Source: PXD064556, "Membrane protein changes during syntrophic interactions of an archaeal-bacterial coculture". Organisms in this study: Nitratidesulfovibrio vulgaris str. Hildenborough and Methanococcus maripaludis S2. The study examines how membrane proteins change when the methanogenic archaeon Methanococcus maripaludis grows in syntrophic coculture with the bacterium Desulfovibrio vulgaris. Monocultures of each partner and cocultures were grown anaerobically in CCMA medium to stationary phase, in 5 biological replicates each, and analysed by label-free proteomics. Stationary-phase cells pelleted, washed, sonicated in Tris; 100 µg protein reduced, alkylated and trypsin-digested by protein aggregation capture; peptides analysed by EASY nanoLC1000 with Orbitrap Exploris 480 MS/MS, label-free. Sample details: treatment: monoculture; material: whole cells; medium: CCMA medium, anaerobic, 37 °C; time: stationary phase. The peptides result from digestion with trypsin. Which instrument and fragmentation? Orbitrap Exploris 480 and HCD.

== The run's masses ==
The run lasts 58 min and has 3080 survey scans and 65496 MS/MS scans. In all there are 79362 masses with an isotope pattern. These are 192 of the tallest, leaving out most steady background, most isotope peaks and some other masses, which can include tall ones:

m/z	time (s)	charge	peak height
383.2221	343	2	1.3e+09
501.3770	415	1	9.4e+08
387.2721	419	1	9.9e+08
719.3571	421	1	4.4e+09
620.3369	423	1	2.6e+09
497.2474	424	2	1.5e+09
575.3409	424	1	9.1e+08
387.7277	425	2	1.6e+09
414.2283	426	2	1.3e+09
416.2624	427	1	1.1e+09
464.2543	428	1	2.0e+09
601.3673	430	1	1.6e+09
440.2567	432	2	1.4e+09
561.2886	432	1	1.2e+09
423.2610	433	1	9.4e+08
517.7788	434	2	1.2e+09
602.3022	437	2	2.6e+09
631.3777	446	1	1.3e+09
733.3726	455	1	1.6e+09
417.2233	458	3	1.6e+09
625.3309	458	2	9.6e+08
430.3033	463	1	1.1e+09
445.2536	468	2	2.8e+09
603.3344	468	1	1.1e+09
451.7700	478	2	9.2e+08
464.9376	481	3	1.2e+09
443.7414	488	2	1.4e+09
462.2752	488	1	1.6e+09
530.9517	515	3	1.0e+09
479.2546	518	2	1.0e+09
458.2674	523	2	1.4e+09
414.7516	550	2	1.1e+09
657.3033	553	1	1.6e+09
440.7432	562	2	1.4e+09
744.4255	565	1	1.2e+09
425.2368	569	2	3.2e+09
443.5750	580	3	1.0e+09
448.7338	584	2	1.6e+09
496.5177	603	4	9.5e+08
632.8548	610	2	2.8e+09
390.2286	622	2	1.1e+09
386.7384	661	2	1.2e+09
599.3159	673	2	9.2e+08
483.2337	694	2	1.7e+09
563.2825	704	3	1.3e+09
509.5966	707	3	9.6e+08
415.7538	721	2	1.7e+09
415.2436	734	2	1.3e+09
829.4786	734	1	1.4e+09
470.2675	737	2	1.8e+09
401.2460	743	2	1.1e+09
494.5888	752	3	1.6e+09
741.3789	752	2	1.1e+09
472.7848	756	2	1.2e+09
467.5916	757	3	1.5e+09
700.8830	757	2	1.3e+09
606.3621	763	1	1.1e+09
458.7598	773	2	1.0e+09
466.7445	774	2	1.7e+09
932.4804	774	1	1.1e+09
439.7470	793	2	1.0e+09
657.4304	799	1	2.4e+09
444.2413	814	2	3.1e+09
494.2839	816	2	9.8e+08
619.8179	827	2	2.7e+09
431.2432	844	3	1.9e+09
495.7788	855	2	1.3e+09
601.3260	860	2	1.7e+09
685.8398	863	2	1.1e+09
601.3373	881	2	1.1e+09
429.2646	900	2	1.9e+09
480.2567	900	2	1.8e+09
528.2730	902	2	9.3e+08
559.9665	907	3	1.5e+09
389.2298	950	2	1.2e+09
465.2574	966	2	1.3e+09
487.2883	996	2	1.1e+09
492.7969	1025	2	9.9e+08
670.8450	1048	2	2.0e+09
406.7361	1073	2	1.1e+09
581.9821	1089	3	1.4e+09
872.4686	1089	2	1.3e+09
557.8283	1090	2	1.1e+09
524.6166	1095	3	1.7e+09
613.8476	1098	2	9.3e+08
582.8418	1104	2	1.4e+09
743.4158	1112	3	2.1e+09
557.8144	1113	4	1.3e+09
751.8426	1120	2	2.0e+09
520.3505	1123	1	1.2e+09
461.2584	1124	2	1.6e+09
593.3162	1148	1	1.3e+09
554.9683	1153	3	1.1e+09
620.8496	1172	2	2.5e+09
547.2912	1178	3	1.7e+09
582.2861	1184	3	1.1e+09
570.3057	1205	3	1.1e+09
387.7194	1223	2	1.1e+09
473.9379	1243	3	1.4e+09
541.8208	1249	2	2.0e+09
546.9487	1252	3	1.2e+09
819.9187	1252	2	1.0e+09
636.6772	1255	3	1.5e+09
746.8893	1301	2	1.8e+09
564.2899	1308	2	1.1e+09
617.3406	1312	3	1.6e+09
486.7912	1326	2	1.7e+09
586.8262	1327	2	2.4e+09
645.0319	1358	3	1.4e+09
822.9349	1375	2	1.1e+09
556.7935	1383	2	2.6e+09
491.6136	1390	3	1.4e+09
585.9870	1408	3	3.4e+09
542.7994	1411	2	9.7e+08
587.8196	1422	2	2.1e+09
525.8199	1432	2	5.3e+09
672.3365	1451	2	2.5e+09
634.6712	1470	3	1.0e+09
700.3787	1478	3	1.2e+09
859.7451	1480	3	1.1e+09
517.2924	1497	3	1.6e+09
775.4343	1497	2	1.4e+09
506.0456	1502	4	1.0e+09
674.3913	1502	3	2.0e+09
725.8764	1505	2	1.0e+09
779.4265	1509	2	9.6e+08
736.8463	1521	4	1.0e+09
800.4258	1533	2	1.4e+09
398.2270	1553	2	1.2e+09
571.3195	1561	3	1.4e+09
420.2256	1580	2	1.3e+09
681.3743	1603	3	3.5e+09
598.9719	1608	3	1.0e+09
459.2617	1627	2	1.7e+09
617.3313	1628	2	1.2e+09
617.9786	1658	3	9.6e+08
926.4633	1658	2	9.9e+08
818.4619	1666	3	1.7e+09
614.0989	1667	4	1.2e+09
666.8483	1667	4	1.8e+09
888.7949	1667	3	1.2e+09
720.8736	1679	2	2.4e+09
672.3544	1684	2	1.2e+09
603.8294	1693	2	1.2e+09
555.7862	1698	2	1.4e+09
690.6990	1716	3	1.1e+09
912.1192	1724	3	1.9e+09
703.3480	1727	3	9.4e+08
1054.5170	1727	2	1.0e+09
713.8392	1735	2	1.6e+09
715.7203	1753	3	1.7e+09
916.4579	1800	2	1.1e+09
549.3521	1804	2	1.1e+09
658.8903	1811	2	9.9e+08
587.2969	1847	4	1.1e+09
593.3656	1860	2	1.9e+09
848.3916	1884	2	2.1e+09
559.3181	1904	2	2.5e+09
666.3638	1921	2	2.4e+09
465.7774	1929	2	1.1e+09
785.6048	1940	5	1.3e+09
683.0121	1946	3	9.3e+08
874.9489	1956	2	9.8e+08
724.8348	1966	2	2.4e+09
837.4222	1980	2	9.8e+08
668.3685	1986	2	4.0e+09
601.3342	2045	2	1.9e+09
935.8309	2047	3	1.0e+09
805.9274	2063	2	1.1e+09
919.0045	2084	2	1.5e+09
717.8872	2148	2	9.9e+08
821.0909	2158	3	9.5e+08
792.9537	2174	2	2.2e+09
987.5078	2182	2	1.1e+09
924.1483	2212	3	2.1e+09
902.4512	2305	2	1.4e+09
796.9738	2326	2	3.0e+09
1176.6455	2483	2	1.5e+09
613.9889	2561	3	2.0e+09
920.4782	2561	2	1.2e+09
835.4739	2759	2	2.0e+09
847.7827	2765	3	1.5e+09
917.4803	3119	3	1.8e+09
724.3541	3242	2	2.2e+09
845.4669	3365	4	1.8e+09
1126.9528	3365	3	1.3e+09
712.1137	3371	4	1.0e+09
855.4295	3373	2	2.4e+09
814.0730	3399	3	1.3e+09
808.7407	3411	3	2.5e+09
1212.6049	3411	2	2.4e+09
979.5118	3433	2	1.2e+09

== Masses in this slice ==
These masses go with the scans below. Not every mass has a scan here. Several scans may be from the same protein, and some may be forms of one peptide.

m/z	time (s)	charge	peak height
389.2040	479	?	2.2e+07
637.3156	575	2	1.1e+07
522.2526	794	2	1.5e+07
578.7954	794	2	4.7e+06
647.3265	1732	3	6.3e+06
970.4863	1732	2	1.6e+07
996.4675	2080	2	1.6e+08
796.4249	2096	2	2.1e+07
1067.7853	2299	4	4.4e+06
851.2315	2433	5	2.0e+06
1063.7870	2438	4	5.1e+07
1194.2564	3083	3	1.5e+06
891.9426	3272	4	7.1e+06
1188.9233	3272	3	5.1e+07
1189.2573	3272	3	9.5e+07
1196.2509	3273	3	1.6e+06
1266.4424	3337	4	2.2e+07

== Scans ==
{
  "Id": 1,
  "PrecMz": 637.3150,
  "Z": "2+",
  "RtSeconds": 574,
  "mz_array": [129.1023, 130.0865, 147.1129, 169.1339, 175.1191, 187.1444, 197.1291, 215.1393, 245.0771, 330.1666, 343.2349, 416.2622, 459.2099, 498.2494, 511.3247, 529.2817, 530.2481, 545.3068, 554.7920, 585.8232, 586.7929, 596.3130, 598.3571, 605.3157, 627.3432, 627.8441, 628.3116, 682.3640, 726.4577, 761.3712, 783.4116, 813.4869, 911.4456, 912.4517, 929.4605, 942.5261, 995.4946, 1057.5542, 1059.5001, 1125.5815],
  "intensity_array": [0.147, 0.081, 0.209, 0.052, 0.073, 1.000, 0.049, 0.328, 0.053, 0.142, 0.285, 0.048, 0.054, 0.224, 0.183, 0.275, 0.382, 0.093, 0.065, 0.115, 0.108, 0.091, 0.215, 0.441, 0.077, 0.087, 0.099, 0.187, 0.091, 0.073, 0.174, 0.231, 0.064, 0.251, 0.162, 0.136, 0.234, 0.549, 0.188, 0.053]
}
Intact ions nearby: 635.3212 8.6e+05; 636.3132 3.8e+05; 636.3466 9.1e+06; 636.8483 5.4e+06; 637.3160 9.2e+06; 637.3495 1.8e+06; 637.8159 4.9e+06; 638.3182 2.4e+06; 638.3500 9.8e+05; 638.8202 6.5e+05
Explained peaks:
175.12  y(1)
187.14  a(2)
197.13  b(2)-H2O
215.14  b(2)
416.26  y(3)
498.25  y(8)-CH4SO^2
530.25  y(8)^2
545.31  y(4)
554.79  y(9)-CH4SO^2
586.79  y(9)^2
605.32  p-CH4SO^2
628.31  p-H2O^2
682.36  y(5)
783.41  y(6)
912.45  y(7)
995.49  y(8)-CH4SO
1059.50  y(8)
Leading candidate: TLM(ox)ETHEQIR
Confidence: firm
Next best: none in contention
Source protein: Elongation factor 2 (fusA, Q6LXI2)
Apparently also in the isolation window: TLDESKSPAPVK, charge 2, m/z 636.35; its peaks: y(1) 147.11, b(3) 330.17, y(3) 343.23, b(4) 459.21, y(5) 511.32, y(6) 598.36, b(7) 761.37, y(8) 813.49, b(9) 929.46, y(9) 942.53, y(10) 1057.55, b(11) 1125.58

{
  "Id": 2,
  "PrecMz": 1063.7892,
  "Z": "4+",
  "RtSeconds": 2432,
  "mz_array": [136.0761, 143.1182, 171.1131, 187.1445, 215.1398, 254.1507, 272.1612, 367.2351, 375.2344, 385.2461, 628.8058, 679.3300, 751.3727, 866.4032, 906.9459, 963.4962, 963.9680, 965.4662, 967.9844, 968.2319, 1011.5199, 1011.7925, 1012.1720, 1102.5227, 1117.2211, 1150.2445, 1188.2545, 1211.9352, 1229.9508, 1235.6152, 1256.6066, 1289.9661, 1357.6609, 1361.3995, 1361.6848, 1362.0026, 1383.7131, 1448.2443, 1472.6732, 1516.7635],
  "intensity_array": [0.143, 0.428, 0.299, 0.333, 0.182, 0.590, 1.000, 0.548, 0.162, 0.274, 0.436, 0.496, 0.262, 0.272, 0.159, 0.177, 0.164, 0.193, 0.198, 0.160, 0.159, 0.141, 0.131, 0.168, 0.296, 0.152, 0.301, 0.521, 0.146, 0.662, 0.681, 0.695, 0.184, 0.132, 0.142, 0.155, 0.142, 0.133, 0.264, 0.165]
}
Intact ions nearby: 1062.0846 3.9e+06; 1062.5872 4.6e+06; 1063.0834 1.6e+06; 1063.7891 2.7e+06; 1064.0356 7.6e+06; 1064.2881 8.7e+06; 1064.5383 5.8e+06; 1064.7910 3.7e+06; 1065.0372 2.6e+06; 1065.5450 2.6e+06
Explained peaks:
136.08  Imm-Y
143.12  a(2)
171.11  b(2)
187.14  int IT-CO
215.14  int IT
254.15  b(3)-H2O
272.16  b(3)
367.24  b(4)-H2O
375.23  y(3)
385.25  b(4)
628.81  y(12)^2
679.33  y(13)^2
751.37  y(7)
866.40  y(8)
906.95  y(17)^2
963.50  y(18)^2
965.47  y(9)
1011.52  y(19)-NH3^2
1102.52  y(10)
1117.22  y(30)^3
1150.24  y(31)^3
1188.25  y(32)^3
1211.94  y(33)^3
1235.62  y(34)^3
1256.61  y(12)
1289.97  y(35)^3
1357.66  y(13)
1383.71  y(25)^2
1448.24  b(26)^2
1472.67  y(14)
1516.76  y(27)^2
Leading candidate: GITIYAANVSMVHEYSGKEYLINLIDTPGHVDFGGDVTR
Confidence: firm
Next best: none in contention
Source protein: Elongation factor 2 (fusA, Q6LXI2)

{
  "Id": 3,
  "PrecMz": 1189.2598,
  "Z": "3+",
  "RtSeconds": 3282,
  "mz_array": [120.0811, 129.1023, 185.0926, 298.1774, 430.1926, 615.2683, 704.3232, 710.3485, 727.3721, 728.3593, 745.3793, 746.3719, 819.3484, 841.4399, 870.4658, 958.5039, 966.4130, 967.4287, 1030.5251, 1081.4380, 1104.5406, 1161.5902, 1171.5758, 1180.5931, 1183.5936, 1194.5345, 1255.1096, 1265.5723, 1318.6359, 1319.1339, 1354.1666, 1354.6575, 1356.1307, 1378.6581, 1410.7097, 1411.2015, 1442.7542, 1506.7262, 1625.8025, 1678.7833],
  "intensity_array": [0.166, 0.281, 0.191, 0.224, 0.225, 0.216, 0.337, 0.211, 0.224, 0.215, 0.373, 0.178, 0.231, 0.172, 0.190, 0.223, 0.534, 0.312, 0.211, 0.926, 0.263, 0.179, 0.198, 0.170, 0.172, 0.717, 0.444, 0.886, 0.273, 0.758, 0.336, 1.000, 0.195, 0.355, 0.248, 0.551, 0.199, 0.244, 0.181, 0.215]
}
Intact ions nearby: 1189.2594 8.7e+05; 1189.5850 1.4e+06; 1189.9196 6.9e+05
Explained peaks: none made
Leading candidate: no reliable match

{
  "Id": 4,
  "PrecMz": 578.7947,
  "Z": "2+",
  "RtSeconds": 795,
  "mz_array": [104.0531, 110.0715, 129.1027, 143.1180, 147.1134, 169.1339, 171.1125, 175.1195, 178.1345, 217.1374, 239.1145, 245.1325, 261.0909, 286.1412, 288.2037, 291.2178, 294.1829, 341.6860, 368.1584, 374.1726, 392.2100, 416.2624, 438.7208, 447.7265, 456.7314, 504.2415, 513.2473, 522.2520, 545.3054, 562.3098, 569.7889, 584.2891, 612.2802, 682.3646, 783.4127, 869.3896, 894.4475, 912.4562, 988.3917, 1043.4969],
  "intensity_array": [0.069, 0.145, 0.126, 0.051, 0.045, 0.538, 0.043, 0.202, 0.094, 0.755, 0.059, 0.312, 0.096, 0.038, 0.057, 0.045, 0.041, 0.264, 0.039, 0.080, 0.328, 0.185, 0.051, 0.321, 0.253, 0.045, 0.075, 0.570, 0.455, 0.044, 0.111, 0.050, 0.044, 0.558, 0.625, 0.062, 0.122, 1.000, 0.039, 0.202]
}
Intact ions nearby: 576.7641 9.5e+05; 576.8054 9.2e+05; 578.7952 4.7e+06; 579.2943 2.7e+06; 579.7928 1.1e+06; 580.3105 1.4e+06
Against scan 1, the neutral mass is about 117.04 Da lighter. Recurring here: scan 1's y(1), y(3), y(4), y(5), y(6) and y(7).
Explained peaks:
104.05  Imm-M
110.07  Imm-H
175.12  y(1)
217.14  a(2)
239.11  int TH
245.13  b(2)
261.09  int ME
288.20  y(2)
341.69  y(5)^2
368.16  int ETH
374.17  b(3)
392.21  y(6)^2
416.26  y(3)
447.73  y(7)-H2O^2
456.73  y(7)^2
513.25  y(8)-H2O^2
522.25  y(8)^2
545.31  y(4)
569.79  p-H2O^2
584.29  a(5)
612.28  b(5)
682.36  y(5)
783.41  y(6)
869.39  b(7)
894.45  y(7)-H2O
912.46  y(7)
1043.50  y(8)
Leading candidate: LMETHEQIR
Confidence: firm
Next best: none in contention
Source protein: Elongation factor 2 (fusA, Q6LXI2)

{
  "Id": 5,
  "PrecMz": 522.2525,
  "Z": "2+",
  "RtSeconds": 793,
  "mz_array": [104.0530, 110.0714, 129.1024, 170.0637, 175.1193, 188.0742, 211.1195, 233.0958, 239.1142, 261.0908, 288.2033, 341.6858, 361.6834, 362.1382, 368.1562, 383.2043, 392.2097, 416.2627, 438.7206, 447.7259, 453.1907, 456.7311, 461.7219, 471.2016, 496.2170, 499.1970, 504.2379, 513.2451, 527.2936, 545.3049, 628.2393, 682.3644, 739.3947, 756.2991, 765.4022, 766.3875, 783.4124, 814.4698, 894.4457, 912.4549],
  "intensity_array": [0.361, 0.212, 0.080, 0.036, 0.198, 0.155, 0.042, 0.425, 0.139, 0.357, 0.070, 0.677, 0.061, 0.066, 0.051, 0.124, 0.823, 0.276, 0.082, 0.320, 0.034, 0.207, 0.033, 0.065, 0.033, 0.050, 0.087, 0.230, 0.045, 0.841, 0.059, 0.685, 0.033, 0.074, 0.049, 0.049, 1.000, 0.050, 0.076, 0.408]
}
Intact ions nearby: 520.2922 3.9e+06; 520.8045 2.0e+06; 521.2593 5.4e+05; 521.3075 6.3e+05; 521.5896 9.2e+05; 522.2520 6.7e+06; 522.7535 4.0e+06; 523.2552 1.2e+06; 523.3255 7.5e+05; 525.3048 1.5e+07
Compared with scan 4, the neutral mass is about 113.08 Da lighter. The two peak together, so the shorter may have broken off the longer in the ion source. Shared peaks include that scan's y(3), y(4), y(5), y(5)^2, y(6), y(6)^2, y(7) and y(7)^2. Moved by the same mass: that scan's b(3) to 261.09 (b(2) here), b(5) to 499.20 (b(4) here), b(7) to 756.30 (b(6) here).
Explained peaks:
104.05  Imm-M
110.07  Imm-H
175.12  y(1)
211.12  int TH-CO
233.10  a(2)
239.11  int TH
261.09  b(2)
288.20  y(2)
341.69  y(5)^2
362.14  b(3)
368.16  int ETH
383.20  y(6)-H2O^2
392.21  y(6)^2
416.26  y(3)
447.73  y(7)-H2O^2
456.73  y(7)^2
471.20  a(4)
496.22  int THEQ
499.20  b(4)
513.25  p-H2O^2
527.29  y(4)-H2O
545.30  y(4)
628.24  b(5)
682.36  y(5)
756.30  b(6)
765.40  y(6)-H2O
766.39  y(6)-NH3
783.41  y(6)
894.45  y(7)-H2O
912.45  y(7)
Leading candidate: METHEQIR
Confidence: firm
Next best: none in contention
Source protein: Elongation factor 2 (fusA, Q6LXI2)

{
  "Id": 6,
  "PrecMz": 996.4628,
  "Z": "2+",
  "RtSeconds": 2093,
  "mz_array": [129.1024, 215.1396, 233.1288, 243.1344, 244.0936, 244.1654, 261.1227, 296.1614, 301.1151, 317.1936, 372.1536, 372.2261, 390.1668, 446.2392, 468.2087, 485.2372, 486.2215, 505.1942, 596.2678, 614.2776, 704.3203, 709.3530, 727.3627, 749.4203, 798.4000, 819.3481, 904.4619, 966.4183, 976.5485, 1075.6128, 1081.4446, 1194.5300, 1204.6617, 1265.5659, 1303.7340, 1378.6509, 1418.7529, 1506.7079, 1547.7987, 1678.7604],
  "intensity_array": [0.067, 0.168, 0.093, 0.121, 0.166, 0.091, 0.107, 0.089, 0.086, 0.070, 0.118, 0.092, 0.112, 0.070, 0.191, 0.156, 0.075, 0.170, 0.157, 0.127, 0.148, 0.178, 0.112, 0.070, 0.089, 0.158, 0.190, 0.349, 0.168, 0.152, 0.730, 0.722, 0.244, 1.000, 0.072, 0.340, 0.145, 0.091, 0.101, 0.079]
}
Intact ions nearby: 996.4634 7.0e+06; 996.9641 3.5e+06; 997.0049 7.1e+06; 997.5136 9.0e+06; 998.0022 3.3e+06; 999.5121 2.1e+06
Explained peaks:
215.14  a(2)
243.13  b(2)
244.09  int DQ
296.16  b(3)-H2O
301.12  int GDQ
317.19  y(3)
372.15  int AGDQ
446.24  y(4)
468.21  b(5)-H2O
486.22  b(5)
596.27  b(6)-H2O
614.28  b(6)
704.32  y(6)
709.35  b(7)-H2O
727.36  b(7)
798.40  b(8)
819.35  y(7)
966.42  y(8)
1081.44  y(9)
1194.53  y(10)
1265.57  y(11)
1378.65  y(12)
1506.71  y(13)
1678.76  y(15)
Leading candidate: ELAGDQLALDFDEEEAAR
Confidence: firm
Next best: none in contention
Source protein: Elongation factor 2 (fusA, Q6LXI2)
Apparently also in the isolation window: ANPYEDVEVNITYIGAPK, charge 2, m/z 997.01; its peaks: y(2) 244.17, y(4) 372.23, y(7) 749.42, y(9) 976.55, y(10) 1075.61, y(11) 1204.66, y(12) 1303.73, y(13) 1418.75, y(14) 1547.80

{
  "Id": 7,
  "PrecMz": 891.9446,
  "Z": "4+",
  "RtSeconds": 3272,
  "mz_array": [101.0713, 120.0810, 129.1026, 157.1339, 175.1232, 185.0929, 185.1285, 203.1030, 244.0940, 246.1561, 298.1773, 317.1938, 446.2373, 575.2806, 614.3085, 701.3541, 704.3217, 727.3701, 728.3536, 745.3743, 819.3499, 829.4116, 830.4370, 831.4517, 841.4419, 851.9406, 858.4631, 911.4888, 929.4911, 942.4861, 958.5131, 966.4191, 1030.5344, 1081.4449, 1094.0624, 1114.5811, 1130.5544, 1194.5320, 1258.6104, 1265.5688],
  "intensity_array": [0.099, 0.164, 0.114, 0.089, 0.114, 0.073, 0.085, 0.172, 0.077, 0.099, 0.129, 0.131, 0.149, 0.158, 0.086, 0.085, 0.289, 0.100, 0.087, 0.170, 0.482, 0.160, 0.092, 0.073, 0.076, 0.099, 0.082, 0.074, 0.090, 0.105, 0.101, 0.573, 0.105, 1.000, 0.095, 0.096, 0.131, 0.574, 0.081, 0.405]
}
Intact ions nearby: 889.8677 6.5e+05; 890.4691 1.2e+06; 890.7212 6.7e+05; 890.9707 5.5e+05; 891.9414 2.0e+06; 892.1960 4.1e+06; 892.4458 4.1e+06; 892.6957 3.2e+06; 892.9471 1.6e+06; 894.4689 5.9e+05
Relative to scan 6, this peptide measures about 1572.84 Da heavier. The peaks in common include that scan's y(3), y(4), y(6), y(7), y(8), y(9), y(10) and y(11).
Explained peaks:
101.07  Imm-Q
120.08  Imm-F
157.13  int LA-CO
185.09  b(2)-H2O
185.13  int LA
203.10  b(2)
244.09  int DQ
246.16  y(2)
298.18  b(3)-H2O
317.19  y(3)
446.24  y(4)
575.28  y(5)
704.32  y(6)
727.37  b(7)-H2O
728.35  b(7)-NH3
745.37  b(7)
819.35  y(7)
851.94  b(17)^2
858.46  b(8)
911.49  b(9)-H2O
929.49  b(9)
966.42  y(8)
1081.44  y(9)
1094.06  b(22)^2
1114.58  b(12)
1194.53  y(10)
1265.57  y(11)
Leading candidate: TTLSDNLLAGAGMISKELAGDQLALDFDEEEAAR
Confidence: firm
Next best: none in contention
Source protein: Elongation factor 2 (fusA, Q6LXI2)

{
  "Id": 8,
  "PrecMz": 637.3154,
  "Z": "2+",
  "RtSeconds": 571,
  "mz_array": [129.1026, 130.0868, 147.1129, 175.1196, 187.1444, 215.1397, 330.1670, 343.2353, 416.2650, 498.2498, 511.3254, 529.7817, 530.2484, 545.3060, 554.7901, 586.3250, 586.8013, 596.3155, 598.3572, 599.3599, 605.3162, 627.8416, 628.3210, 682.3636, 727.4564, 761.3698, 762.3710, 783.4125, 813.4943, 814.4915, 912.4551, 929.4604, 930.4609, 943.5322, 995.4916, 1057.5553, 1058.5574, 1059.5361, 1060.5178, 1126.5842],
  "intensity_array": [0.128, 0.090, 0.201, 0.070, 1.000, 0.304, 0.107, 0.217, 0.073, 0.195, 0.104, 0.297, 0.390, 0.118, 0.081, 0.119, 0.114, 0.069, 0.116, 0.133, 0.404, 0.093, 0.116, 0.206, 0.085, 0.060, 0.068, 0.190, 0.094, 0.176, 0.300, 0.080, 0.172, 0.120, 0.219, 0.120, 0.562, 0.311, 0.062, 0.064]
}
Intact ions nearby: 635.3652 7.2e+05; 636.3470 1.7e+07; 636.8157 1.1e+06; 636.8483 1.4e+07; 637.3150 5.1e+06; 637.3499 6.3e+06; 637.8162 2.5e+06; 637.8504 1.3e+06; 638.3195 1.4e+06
Same precursor as scan 1 and at about the same time. The peaks in common include that scan's b(2), y(1), y(3), y(4), y(5), y(6), y(7) and y(8)^2.
Explained peaks:
175.12  y(1)
187.14  a(2)
215.14  b(2)
416.27  y(3)
498.25  y(8)-CH4SO^2
530.25  y(8)^2
545.31  y(4)
605.32  p-CH4SO^2
682.36  y(5)
783.41  y(6)
912.46  y(7)
995.49  y(8)-CH4SO
Leading candidate: TLM(ox)ETHEQIR
Confidence: firm
Next best: none in contention
Source protein: Elongation factor 2 (fusA, Q6LXI2)
Apparently also in the isolation window: TLDESKSPAPVK, charge 2, m/z 636.35; its peaks: y(1) 147.11, b(3) 330.17, y(3) 343.24, y(5) 511.33, y(6) 598.36, b(7) 761.37, b(9) 929.46, y(10) 1057.56

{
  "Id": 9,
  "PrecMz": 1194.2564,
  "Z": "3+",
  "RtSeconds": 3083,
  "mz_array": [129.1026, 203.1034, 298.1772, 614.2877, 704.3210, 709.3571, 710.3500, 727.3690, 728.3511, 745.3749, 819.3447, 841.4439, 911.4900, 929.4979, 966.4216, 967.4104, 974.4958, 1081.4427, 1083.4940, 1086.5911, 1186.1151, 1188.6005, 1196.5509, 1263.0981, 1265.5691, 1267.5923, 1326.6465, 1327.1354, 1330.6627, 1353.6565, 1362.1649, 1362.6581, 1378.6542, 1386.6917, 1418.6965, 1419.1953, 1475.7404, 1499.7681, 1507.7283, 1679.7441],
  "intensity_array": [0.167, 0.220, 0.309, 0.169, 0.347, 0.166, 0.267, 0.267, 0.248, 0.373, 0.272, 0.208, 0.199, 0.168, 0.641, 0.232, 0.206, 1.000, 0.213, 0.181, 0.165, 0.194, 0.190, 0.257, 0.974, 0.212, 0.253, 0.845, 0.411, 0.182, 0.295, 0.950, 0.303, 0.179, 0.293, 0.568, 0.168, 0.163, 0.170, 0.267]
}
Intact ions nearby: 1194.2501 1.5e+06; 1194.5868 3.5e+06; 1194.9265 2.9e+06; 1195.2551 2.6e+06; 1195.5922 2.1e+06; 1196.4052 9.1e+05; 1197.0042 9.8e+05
Compared with scan 7, this peptide measures about 16.00 Da heavier. Recurring here: that scan's b(2), b(7), b(9), y(6), y(7), y(8), y(9) and y(11).
Explained peaks:
203.10  b(2)
298.18  b(3)-H2O
614.29  b(6)-H2O
704.32  y(6)
727.37  b(7)-H2O
728.35  b(7)-NH3
745.37  b(7)
819.34  y(7)
841.44  b(8)-NH3
911.49  b(9)-H2O
929.50  b(9)
966.42  y(8)
1081.44  y(9)
1265.57  y(11)
1326.65  y(25)^2
1362.16  y(26)^2
1378.65  y(12)
1386.69  y(27)-CH4SO^2
1418.70  y(27)^2
1419.20  y(27)^2 13C
Leading candidate: TTLSDNLLAGAGM(ox)ISKELAGDQLALDFDEEEAAR
Confidence: good
Next best: none in contention
Source protein: Elongation factor 2 (fusA, Q6LXI2)

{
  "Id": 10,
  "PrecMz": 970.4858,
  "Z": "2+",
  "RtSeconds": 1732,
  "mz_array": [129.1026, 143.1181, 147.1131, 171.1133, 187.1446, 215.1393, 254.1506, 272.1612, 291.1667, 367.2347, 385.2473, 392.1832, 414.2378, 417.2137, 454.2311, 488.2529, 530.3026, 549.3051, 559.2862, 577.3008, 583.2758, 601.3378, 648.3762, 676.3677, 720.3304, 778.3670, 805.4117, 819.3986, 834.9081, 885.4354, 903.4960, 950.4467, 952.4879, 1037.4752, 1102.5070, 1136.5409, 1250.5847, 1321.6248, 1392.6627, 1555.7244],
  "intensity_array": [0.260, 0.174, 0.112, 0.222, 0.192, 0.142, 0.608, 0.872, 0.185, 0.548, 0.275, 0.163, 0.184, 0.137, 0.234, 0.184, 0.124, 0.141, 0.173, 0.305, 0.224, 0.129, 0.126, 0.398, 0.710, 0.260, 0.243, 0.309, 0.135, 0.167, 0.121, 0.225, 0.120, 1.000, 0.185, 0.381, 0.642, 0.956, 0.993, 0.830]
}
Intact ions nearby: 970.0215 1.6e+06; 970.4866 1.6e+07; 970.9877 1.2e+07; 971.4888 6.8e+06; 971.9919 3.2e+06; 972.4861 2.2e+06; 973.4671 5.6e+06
Relative to scan 2, the neutral mass is about 2312.17 Da lighter. Recurring here: scan 2's b(2), b(3) and b(4).
Explained peaks:
129.10  y(1)-H2O
143.12  a(2)
147.11  y(1)
171.11  b(2)
187.14  int IT-CO
215.14  int IT
254.15  b(3)-H2O
272.16  b(3)
291.17  y(3)
367.23  b(4)-H2O
385.25  b(4)
454.23  y(4)
530.30  b(5)-H2O
583.28  y(5)
601.34  b(6)-H2O
720.33  y(6)
778.37  y(14)^2
819.40  y(7)
834.91  y(15)^2
885.44  y(16)^2
903.50  b(9)
950.45  y(8)
1037.48  y(9)
1136.54  y(10)
1250.58  y(11)
1321.62  y(12)
1392.66  y(13)
1555.72  y(14)
Leading candidate: GITIYAANVSMVHEYSGK
Confidence: firm
Next best: none in contention
Source protein: Elongation factor 2 (fusA, Q6LXI2)

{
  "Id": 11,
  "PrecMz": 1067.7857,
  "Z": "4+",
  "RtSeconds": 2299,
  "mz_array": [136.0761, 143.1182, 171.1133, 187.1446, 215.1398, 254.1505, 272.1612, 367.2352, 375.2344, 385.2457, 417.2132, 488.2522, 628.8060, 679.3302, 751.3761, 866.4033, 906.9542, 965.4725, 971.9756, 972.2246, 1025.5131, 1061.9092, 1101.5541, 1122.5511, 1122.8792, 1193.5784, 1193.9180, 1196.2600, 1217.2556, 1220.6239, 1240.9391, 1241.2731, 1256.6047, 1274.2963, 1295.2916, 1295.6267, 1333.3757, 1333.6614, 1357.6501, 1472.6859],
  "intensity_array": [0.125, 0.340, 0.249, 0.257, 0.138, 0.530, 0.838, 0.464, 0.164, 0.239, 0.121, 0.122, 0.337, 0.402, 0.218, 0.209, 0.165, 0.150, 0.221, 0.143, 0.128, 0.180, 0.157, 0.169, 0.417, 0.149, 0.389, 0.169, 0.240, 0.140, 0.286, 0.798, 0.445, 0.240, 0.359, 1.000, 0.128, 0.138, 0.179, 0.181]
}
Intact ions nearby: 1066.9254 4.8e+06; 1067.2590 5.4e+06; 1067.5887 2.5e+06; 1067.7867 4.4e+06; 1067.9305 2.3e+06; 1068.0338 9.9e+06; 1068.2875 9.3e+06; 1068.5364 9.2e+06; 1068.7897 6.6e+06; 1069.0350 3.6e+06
Relative to scan 2, this peptide measures about 15.99 Da heavier. Shared peaks include scan 2's y(8), y(9), y(12), y(12)^2, y(13), y(13)^2, y(14) and y(17)^2. Shifted by that mass, divided by the ion's charge: that scan's y(30)^3 to 1122.55, y(32)^3 to 1193.58, y(33)^3 to 1217.26, y(34)^3 to 1240.94, y(35)^3 to 1295.29.
Explained peaks:
136.08  Imm-Y
143.12  a(2)
171.11  b(2)
187.14  int IT-CO
215.14  int IT
254.15  b(3)-H2O
272.16  b(3)
367.24  b(4)-H2O
375.23  y(3)
385.25  b(4)
628.81  y(12)^2
679.33  y(13)^2
751.38  y(7)
866.40  y(8)
906.95  y(17)^2
965.47  y(9)
1101.55  y(20)^2
1122.55  y(30)^3
1122.88  y(30)^3 13C
1193.58  y(32)^3
1193.92  y(32)^3 13C
1217.26  y(33)^3
1240.94  y(34)^3
1241.27  b(34)^3
1256.60  y(12)
1295.29  y(35)^3
1295.63  y(35)^3 13C
1333.66  b(24)-NH3^2
1357.65  y(13)
1472.69  y(14)
Leading candidate: GITIYAANVSM(ox)VHEYSGKEYLINLIDTPGHVDFGGDVTR
Confidence: good
Next best: none in contention
Source protein: Elongation factor 2 (fusA, Q6LXI2)

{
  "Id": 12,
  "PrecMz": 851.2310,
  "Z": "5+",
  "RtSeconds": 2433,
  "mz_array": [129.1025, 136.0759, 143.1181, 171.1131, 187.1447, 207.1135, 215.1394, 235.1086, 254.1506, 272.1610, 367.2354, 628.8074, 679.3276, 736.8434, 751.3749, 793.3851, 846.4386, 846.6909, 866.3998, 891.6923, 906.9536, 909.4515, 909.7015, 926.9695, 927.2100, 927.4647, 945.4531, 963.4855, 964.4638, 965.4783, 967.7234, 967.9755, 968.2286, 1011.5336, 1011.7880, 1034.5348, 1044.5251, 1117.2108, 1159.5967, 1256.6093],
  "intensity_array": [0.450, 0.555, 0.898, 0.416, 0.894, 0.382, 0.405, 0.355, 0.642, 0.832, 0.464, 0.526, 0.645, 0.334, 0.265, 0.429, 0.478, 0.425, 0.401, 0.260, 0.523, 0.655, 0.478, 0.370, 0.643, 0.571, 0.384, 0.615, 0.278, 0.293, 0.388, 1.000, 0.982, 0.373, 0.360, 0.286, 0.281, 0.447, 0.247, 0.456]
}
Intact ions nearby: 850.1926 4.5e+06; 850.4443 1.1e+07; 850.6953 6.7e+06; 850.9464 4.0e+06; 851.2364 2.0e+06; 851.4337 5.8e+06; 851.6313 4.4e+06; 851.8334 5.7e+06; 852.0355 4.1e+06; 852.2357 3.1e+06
The same neutral mass as scan 2, in a different charge state and at about the same time. The peaks in common include scan 2's y(8), y(9), y(12), y(12)^2, y(13)^2, y(17)^2, y(18)^2 and y(30)^3.
Explained peaks:
136.08  Imm-Y
143.12  a(2)
171.11  b(2)
187.14  int IT-CO
207.11  int YA-CO
215.14  int IT
235.11  int YA
254.15  b(3)-H2O
272.16  b(3)
367.24  b(4)-H2O
628.81  y(12)^2
679.33  y(13)^2
736.84  y(14)^2
751.37  y(7)
793.39  y(15)^2
866.40  y(8)
906.95  y(17)^2
963.49  y(18)^2
965.48  y(9)
1011.53  y(19)-NH3^2
1044.53  y(28)^3
1117.21  y(30)^3
1256.61  y(12)
Leading candidate: GITIYAANVSMVHEYSGKEYLINLIDTPGHVDFGGDVTR
Confidence: good
Next best: none in contention
Source protein: Elongation factor 2 (fusA, Q6LXI2)

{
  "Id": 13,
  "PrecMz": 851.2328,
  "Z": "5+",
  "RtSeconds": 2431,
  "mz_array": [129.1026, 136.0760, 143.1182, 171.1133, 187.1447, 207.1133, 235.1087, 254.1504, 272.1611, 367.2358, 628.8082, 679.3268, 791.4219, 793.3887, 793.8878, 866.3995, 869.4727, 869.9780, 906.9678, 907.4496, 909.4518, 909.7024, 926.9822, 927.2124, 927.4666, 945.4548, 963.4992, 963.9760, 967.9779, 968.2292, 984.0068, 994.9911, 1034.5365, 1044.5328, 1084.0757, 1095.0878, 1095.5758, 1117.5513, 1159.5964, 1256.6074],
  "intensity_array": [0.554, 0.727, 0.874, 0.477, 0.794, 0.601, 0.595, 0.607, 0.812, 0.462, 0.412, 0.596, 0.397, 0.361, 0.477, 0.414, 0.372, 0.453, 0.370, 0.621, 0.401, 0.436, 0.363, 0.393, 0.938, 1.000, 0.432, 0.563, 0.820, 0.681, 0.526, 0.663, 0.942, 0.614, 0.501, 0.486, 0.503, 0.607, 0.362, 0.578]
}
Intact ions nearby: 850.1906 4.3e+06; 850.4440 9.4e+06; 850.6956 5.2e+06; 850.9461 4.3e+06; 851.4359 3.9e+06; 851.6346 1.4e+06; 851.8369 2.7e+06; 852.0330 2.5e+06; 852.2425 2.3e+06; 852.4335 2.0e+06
Same neutral mass as scan 2, at another charge and at about the same time. Recurring here: scan 2's b(2), b(3), y(8), y(12), y(12)^2, y(13)^2 and y(18)^2.
Explained peaks:
136.08  Imm-Y
143.12  a(2)
171.11  b(2)
254.15  b(3)-H2O
272.16  b(3)
367.24  b(4)-H2O
628.81  y(12)^2
679.33  y(13)^2
793.39  y(15)^2
793.89  y(15)^2 13C
866.40  y(8)
927.47  b(25)^3
963.50  y(18)^2
1044.53  y(28)^3
1256.61  y(12)
Leading candidate: GITIYAANVSMVHEYSGKEYLINLIDTPGHVDFGGDVTR
Confidence: tentative
Next best: none in contention
Source protein: Elongation factor 2 (fusA, Q6LXI2), if the peptide is right

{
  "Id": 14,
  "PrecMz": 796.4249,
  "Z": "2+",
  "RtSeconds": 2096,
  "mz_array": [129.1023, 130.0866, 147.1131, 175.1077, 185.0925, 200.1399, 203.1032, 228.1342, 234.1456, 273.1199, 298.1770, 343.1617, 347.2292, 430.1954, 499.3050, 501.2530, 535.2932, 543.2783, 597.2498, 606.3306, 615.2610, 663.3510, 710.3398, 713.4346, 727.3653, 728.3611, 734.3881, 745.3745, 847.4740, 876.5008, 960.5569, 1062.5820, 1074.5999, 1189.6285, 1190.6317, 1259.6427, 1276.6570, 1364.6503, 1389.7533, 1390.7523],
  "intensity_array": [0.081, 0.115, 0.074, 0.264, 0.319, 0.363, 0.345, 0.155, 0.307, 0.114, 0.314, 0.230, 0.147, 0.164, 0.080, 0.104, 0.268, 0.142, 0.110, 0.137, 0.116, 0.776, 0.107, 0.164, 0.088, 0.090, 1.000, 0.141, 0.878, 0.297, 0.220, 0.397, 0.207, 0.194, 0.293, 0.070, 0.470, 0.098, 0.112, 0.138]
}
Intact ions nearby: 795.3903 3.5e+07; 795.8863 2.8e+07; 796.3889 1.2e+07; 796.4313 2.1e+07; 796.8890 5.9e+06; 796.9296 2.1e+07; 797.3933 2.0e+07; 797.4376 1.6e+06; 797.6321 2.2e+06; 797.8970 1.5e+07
Explained peaks:
129.10  y(1)-H2O
130.09  y(1)-NH3
147.11  y(1)
175.11  a(2)
185.09  b(2)-H2O
200.14  int NL-CO
203.10  b(2)
228.13  int NL
234.15  y(2)
298.18  b(3)-H2O
343.16  int DNL
347.23  y(3)
430.20  int LSDN
535.29  y(5)
606.33  y(6)
615.26  b(6)-NH3
663.35  y(7)
727.37  b(7)-H2O
734.39  y(8)
745.37  b(7)
847.47  y(9)
960.56  y(10)
1074.60  y(11)
1189.63  y(12)
1259.64  y(13)-NH3
1276.66  y(13)
1389.75  y(14)
1390.75  y(14) 13C
Leading candidate: TTLSDNLLAGAGMISK
Confidence: firm
Next best: none in contention
Source protein: Elongation factor 2 (fusA, Q6LXI2)
Apparently also in the isolation window: TGNMQWYTINLPR, charge 2, m/z 797.39; its peaks: b(3) 273.12, y(6) 713.43, y(7) 876.50, y(8) 1062.58, y(9) 1190.63

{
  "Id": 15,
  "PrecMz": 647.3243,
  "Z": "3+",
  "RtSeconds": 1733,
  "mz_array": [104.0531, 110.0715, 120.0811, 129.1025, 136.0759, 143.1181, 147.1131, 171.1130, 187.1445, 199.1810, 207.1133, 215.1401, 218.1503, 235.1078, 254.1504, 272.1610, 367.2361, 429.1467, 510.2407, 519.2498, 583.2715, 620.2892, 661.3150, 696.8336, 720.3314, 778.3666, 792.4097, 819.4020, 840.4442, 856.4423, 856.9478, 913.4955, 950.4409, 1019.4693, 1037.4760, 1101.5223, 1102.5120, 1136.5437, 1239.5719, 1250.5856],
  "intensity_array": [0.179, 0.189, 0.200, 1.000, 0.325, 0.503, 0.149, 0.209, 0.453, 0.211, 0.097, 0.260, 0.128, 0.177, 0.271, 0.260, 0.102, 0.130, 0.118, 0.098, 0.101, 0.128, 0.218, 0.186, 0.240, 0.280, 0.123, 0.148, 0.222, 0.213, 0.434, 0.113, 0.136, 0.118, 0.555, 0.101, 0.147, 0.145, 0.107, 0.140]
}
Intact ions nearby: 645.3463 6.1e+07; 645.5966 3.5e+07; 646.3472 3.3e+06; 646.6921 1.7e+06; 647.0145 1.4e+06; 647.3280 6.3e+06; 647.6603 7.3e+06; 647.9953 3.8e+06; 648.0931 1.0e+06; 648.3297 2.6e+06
Same neutral mass as scan 10, in a different charge state and at about the same time. The peaks in common include scan 10's y(5), y(6), y(7), y(8), y(9), y(10), y(11) and y(14)^2.
Explained peaks:
104.05  Imm-M
110.07  Imm-H
129.10  y(1)-H2O
136.08  Imm-Y
143.12  a(2)
147.11  y(1)
171.11  b(2)
187.14  int IT-CO
207.11  int YA-CO
215.14  int IT
235.11  int YA
254.15  b(3)-H2O
272.16  b(3)
367.24  b(4)-H2O
510.24  y(9)-H2O^2
583.27  y(5)
661.32  y(12)^2
696.83  y(13)^2
720.33  y(6)
778.37  y(14)^2
819.40  y(7)
950.44  y(8)
1019.47  y(9)-H2O
1037.48  y(9)
1136.54  y(10)
1250.59  y(11)
Leading candidate: GITIYAANVSMVHEYSGK
Confidence: firm
Next best: none in contention
Source protein: Elongation factor 2 (fusA, Q6LXI2)

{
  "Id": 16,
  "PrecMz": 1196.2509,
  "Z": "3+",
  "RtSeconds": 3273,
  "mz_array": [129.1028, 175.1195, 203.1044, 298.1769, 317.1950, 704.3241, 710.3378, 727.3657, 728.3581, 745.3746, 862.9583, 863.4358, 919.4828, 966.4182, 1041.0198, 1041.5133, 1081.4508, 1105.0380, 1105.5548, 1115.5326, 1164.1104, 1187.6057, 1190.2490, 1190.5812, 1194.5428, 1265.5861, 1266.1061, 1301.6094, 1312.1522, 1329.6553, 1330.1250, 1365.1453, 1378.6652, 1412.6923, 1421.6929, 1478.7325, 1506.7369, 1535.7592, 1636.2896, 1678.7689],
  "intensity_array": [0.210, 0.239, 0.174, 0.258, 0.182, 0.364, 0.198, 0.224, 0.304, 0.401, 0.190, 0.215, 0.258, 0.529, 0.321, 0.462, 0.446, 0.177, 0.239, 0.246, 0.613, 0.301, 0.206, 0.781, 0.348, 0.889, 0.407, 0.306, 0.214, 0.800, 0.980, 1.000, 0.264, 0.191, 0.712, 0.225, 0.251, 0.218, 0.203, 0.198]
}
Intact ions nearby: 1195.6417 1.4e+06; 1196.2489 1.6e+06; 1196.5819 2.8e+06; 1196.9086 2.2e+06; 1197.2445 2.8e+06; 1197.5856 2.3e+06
Explained peaks:
175.12  y(1)
203.10  b(2)
298.18  b(3)-H2O
317.20  y(3)
704.32  y(6)
727.37  b(7)-H2O
728.36  b(7)-NH3
745.37  b(7)
919.48  b(18)^2
966.42  y(8)
1041.02  b(21)^2
1041.51  b(21)^2 13C
1081.45  y(9)
1105.04  b(22)^2
1190.25  p-H2O^3
1190.58  p-NH3^3
1194.54  y(10)
1265.59  y(11)
1329.66  y(25)^2
1365.15  y(26)^2
1378.67  y(12)
1412.69  y(27)-H2O^2
1421.69  y(27)^2
1506.74  y(13)
1636.29  y(31)^2
1678.77  y(15)
Leading candidate: TTLSDNLLAGAGMISKELAGDQLALDFDEEEAAR plus a sodium ion in place of a proton (+21.982 Da), site not determined
Confidence: tentative
Next best: none in contention
Source protein: Elongation factor 2 (fusA, Q6LXI2), if the peptide is right

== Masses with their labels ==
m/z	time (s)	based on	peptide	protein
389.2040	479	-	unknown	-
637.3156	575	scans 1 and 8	TLM(ox)ETHEQIR	fusA
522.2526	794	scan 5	METHEQIR	fusA
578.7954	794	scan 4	LMETHEQIR	fusA
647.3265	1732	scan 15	GITIYAANVSMVHEYSGK	fusA
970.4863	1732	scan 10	GITIYAANVSMVHEYSGK	fusA
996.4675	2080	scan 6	ELAGDQLALDFDEEEAAR	fusA
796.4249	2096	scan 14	TTLSDNLLAGAGMISK	fusA
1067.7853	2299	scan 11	GITIYAANVSM(ox)VHEYSGKEYLINLIDTPGHVDFGGDVTR	fusA
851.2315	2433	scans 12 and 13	GITIYAANVSMVHEYSGKEYLINLIDTPGHVDFGGDVTR	fusA
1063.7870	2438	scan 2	GITIYAANVSMVHEYSGKEYLINLIDTPGHVDFGGDVTR	fusA
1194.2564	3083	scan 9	TTLSDNLLAGAGM(ox)ISKELAGDQLALDFDEEEAAR	fusA
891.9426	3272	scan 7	TTLSDNLLAGAGMISKELAGDQLALDFDEEEAAR	fusA
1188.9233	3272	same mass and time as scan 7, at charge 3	TTLSDNLLAGAGMISKELAGDQLALDFDEEEAAR	fusA
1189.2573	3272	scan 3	unknown	-
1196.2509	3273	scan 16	TTLSDNLLAGAGMISKELAGDQLALDFDEEEAAR + a sodium ion in place of a proton (+21.982 Da) (site open) (only a guess)	fusA, if the peptide is right
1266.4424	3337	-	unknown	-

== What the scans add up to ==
- Scans 1, 2, 4, 5, 6, 7, 8, 9, 10, 11, 12, 14 and 15: 8 peptides of Elongation factor 2 (fusA, Q6LXI2). These scans cover residues 13-22 and 35-107 of its 727 residues. Scans 13 and 16 may belong here too.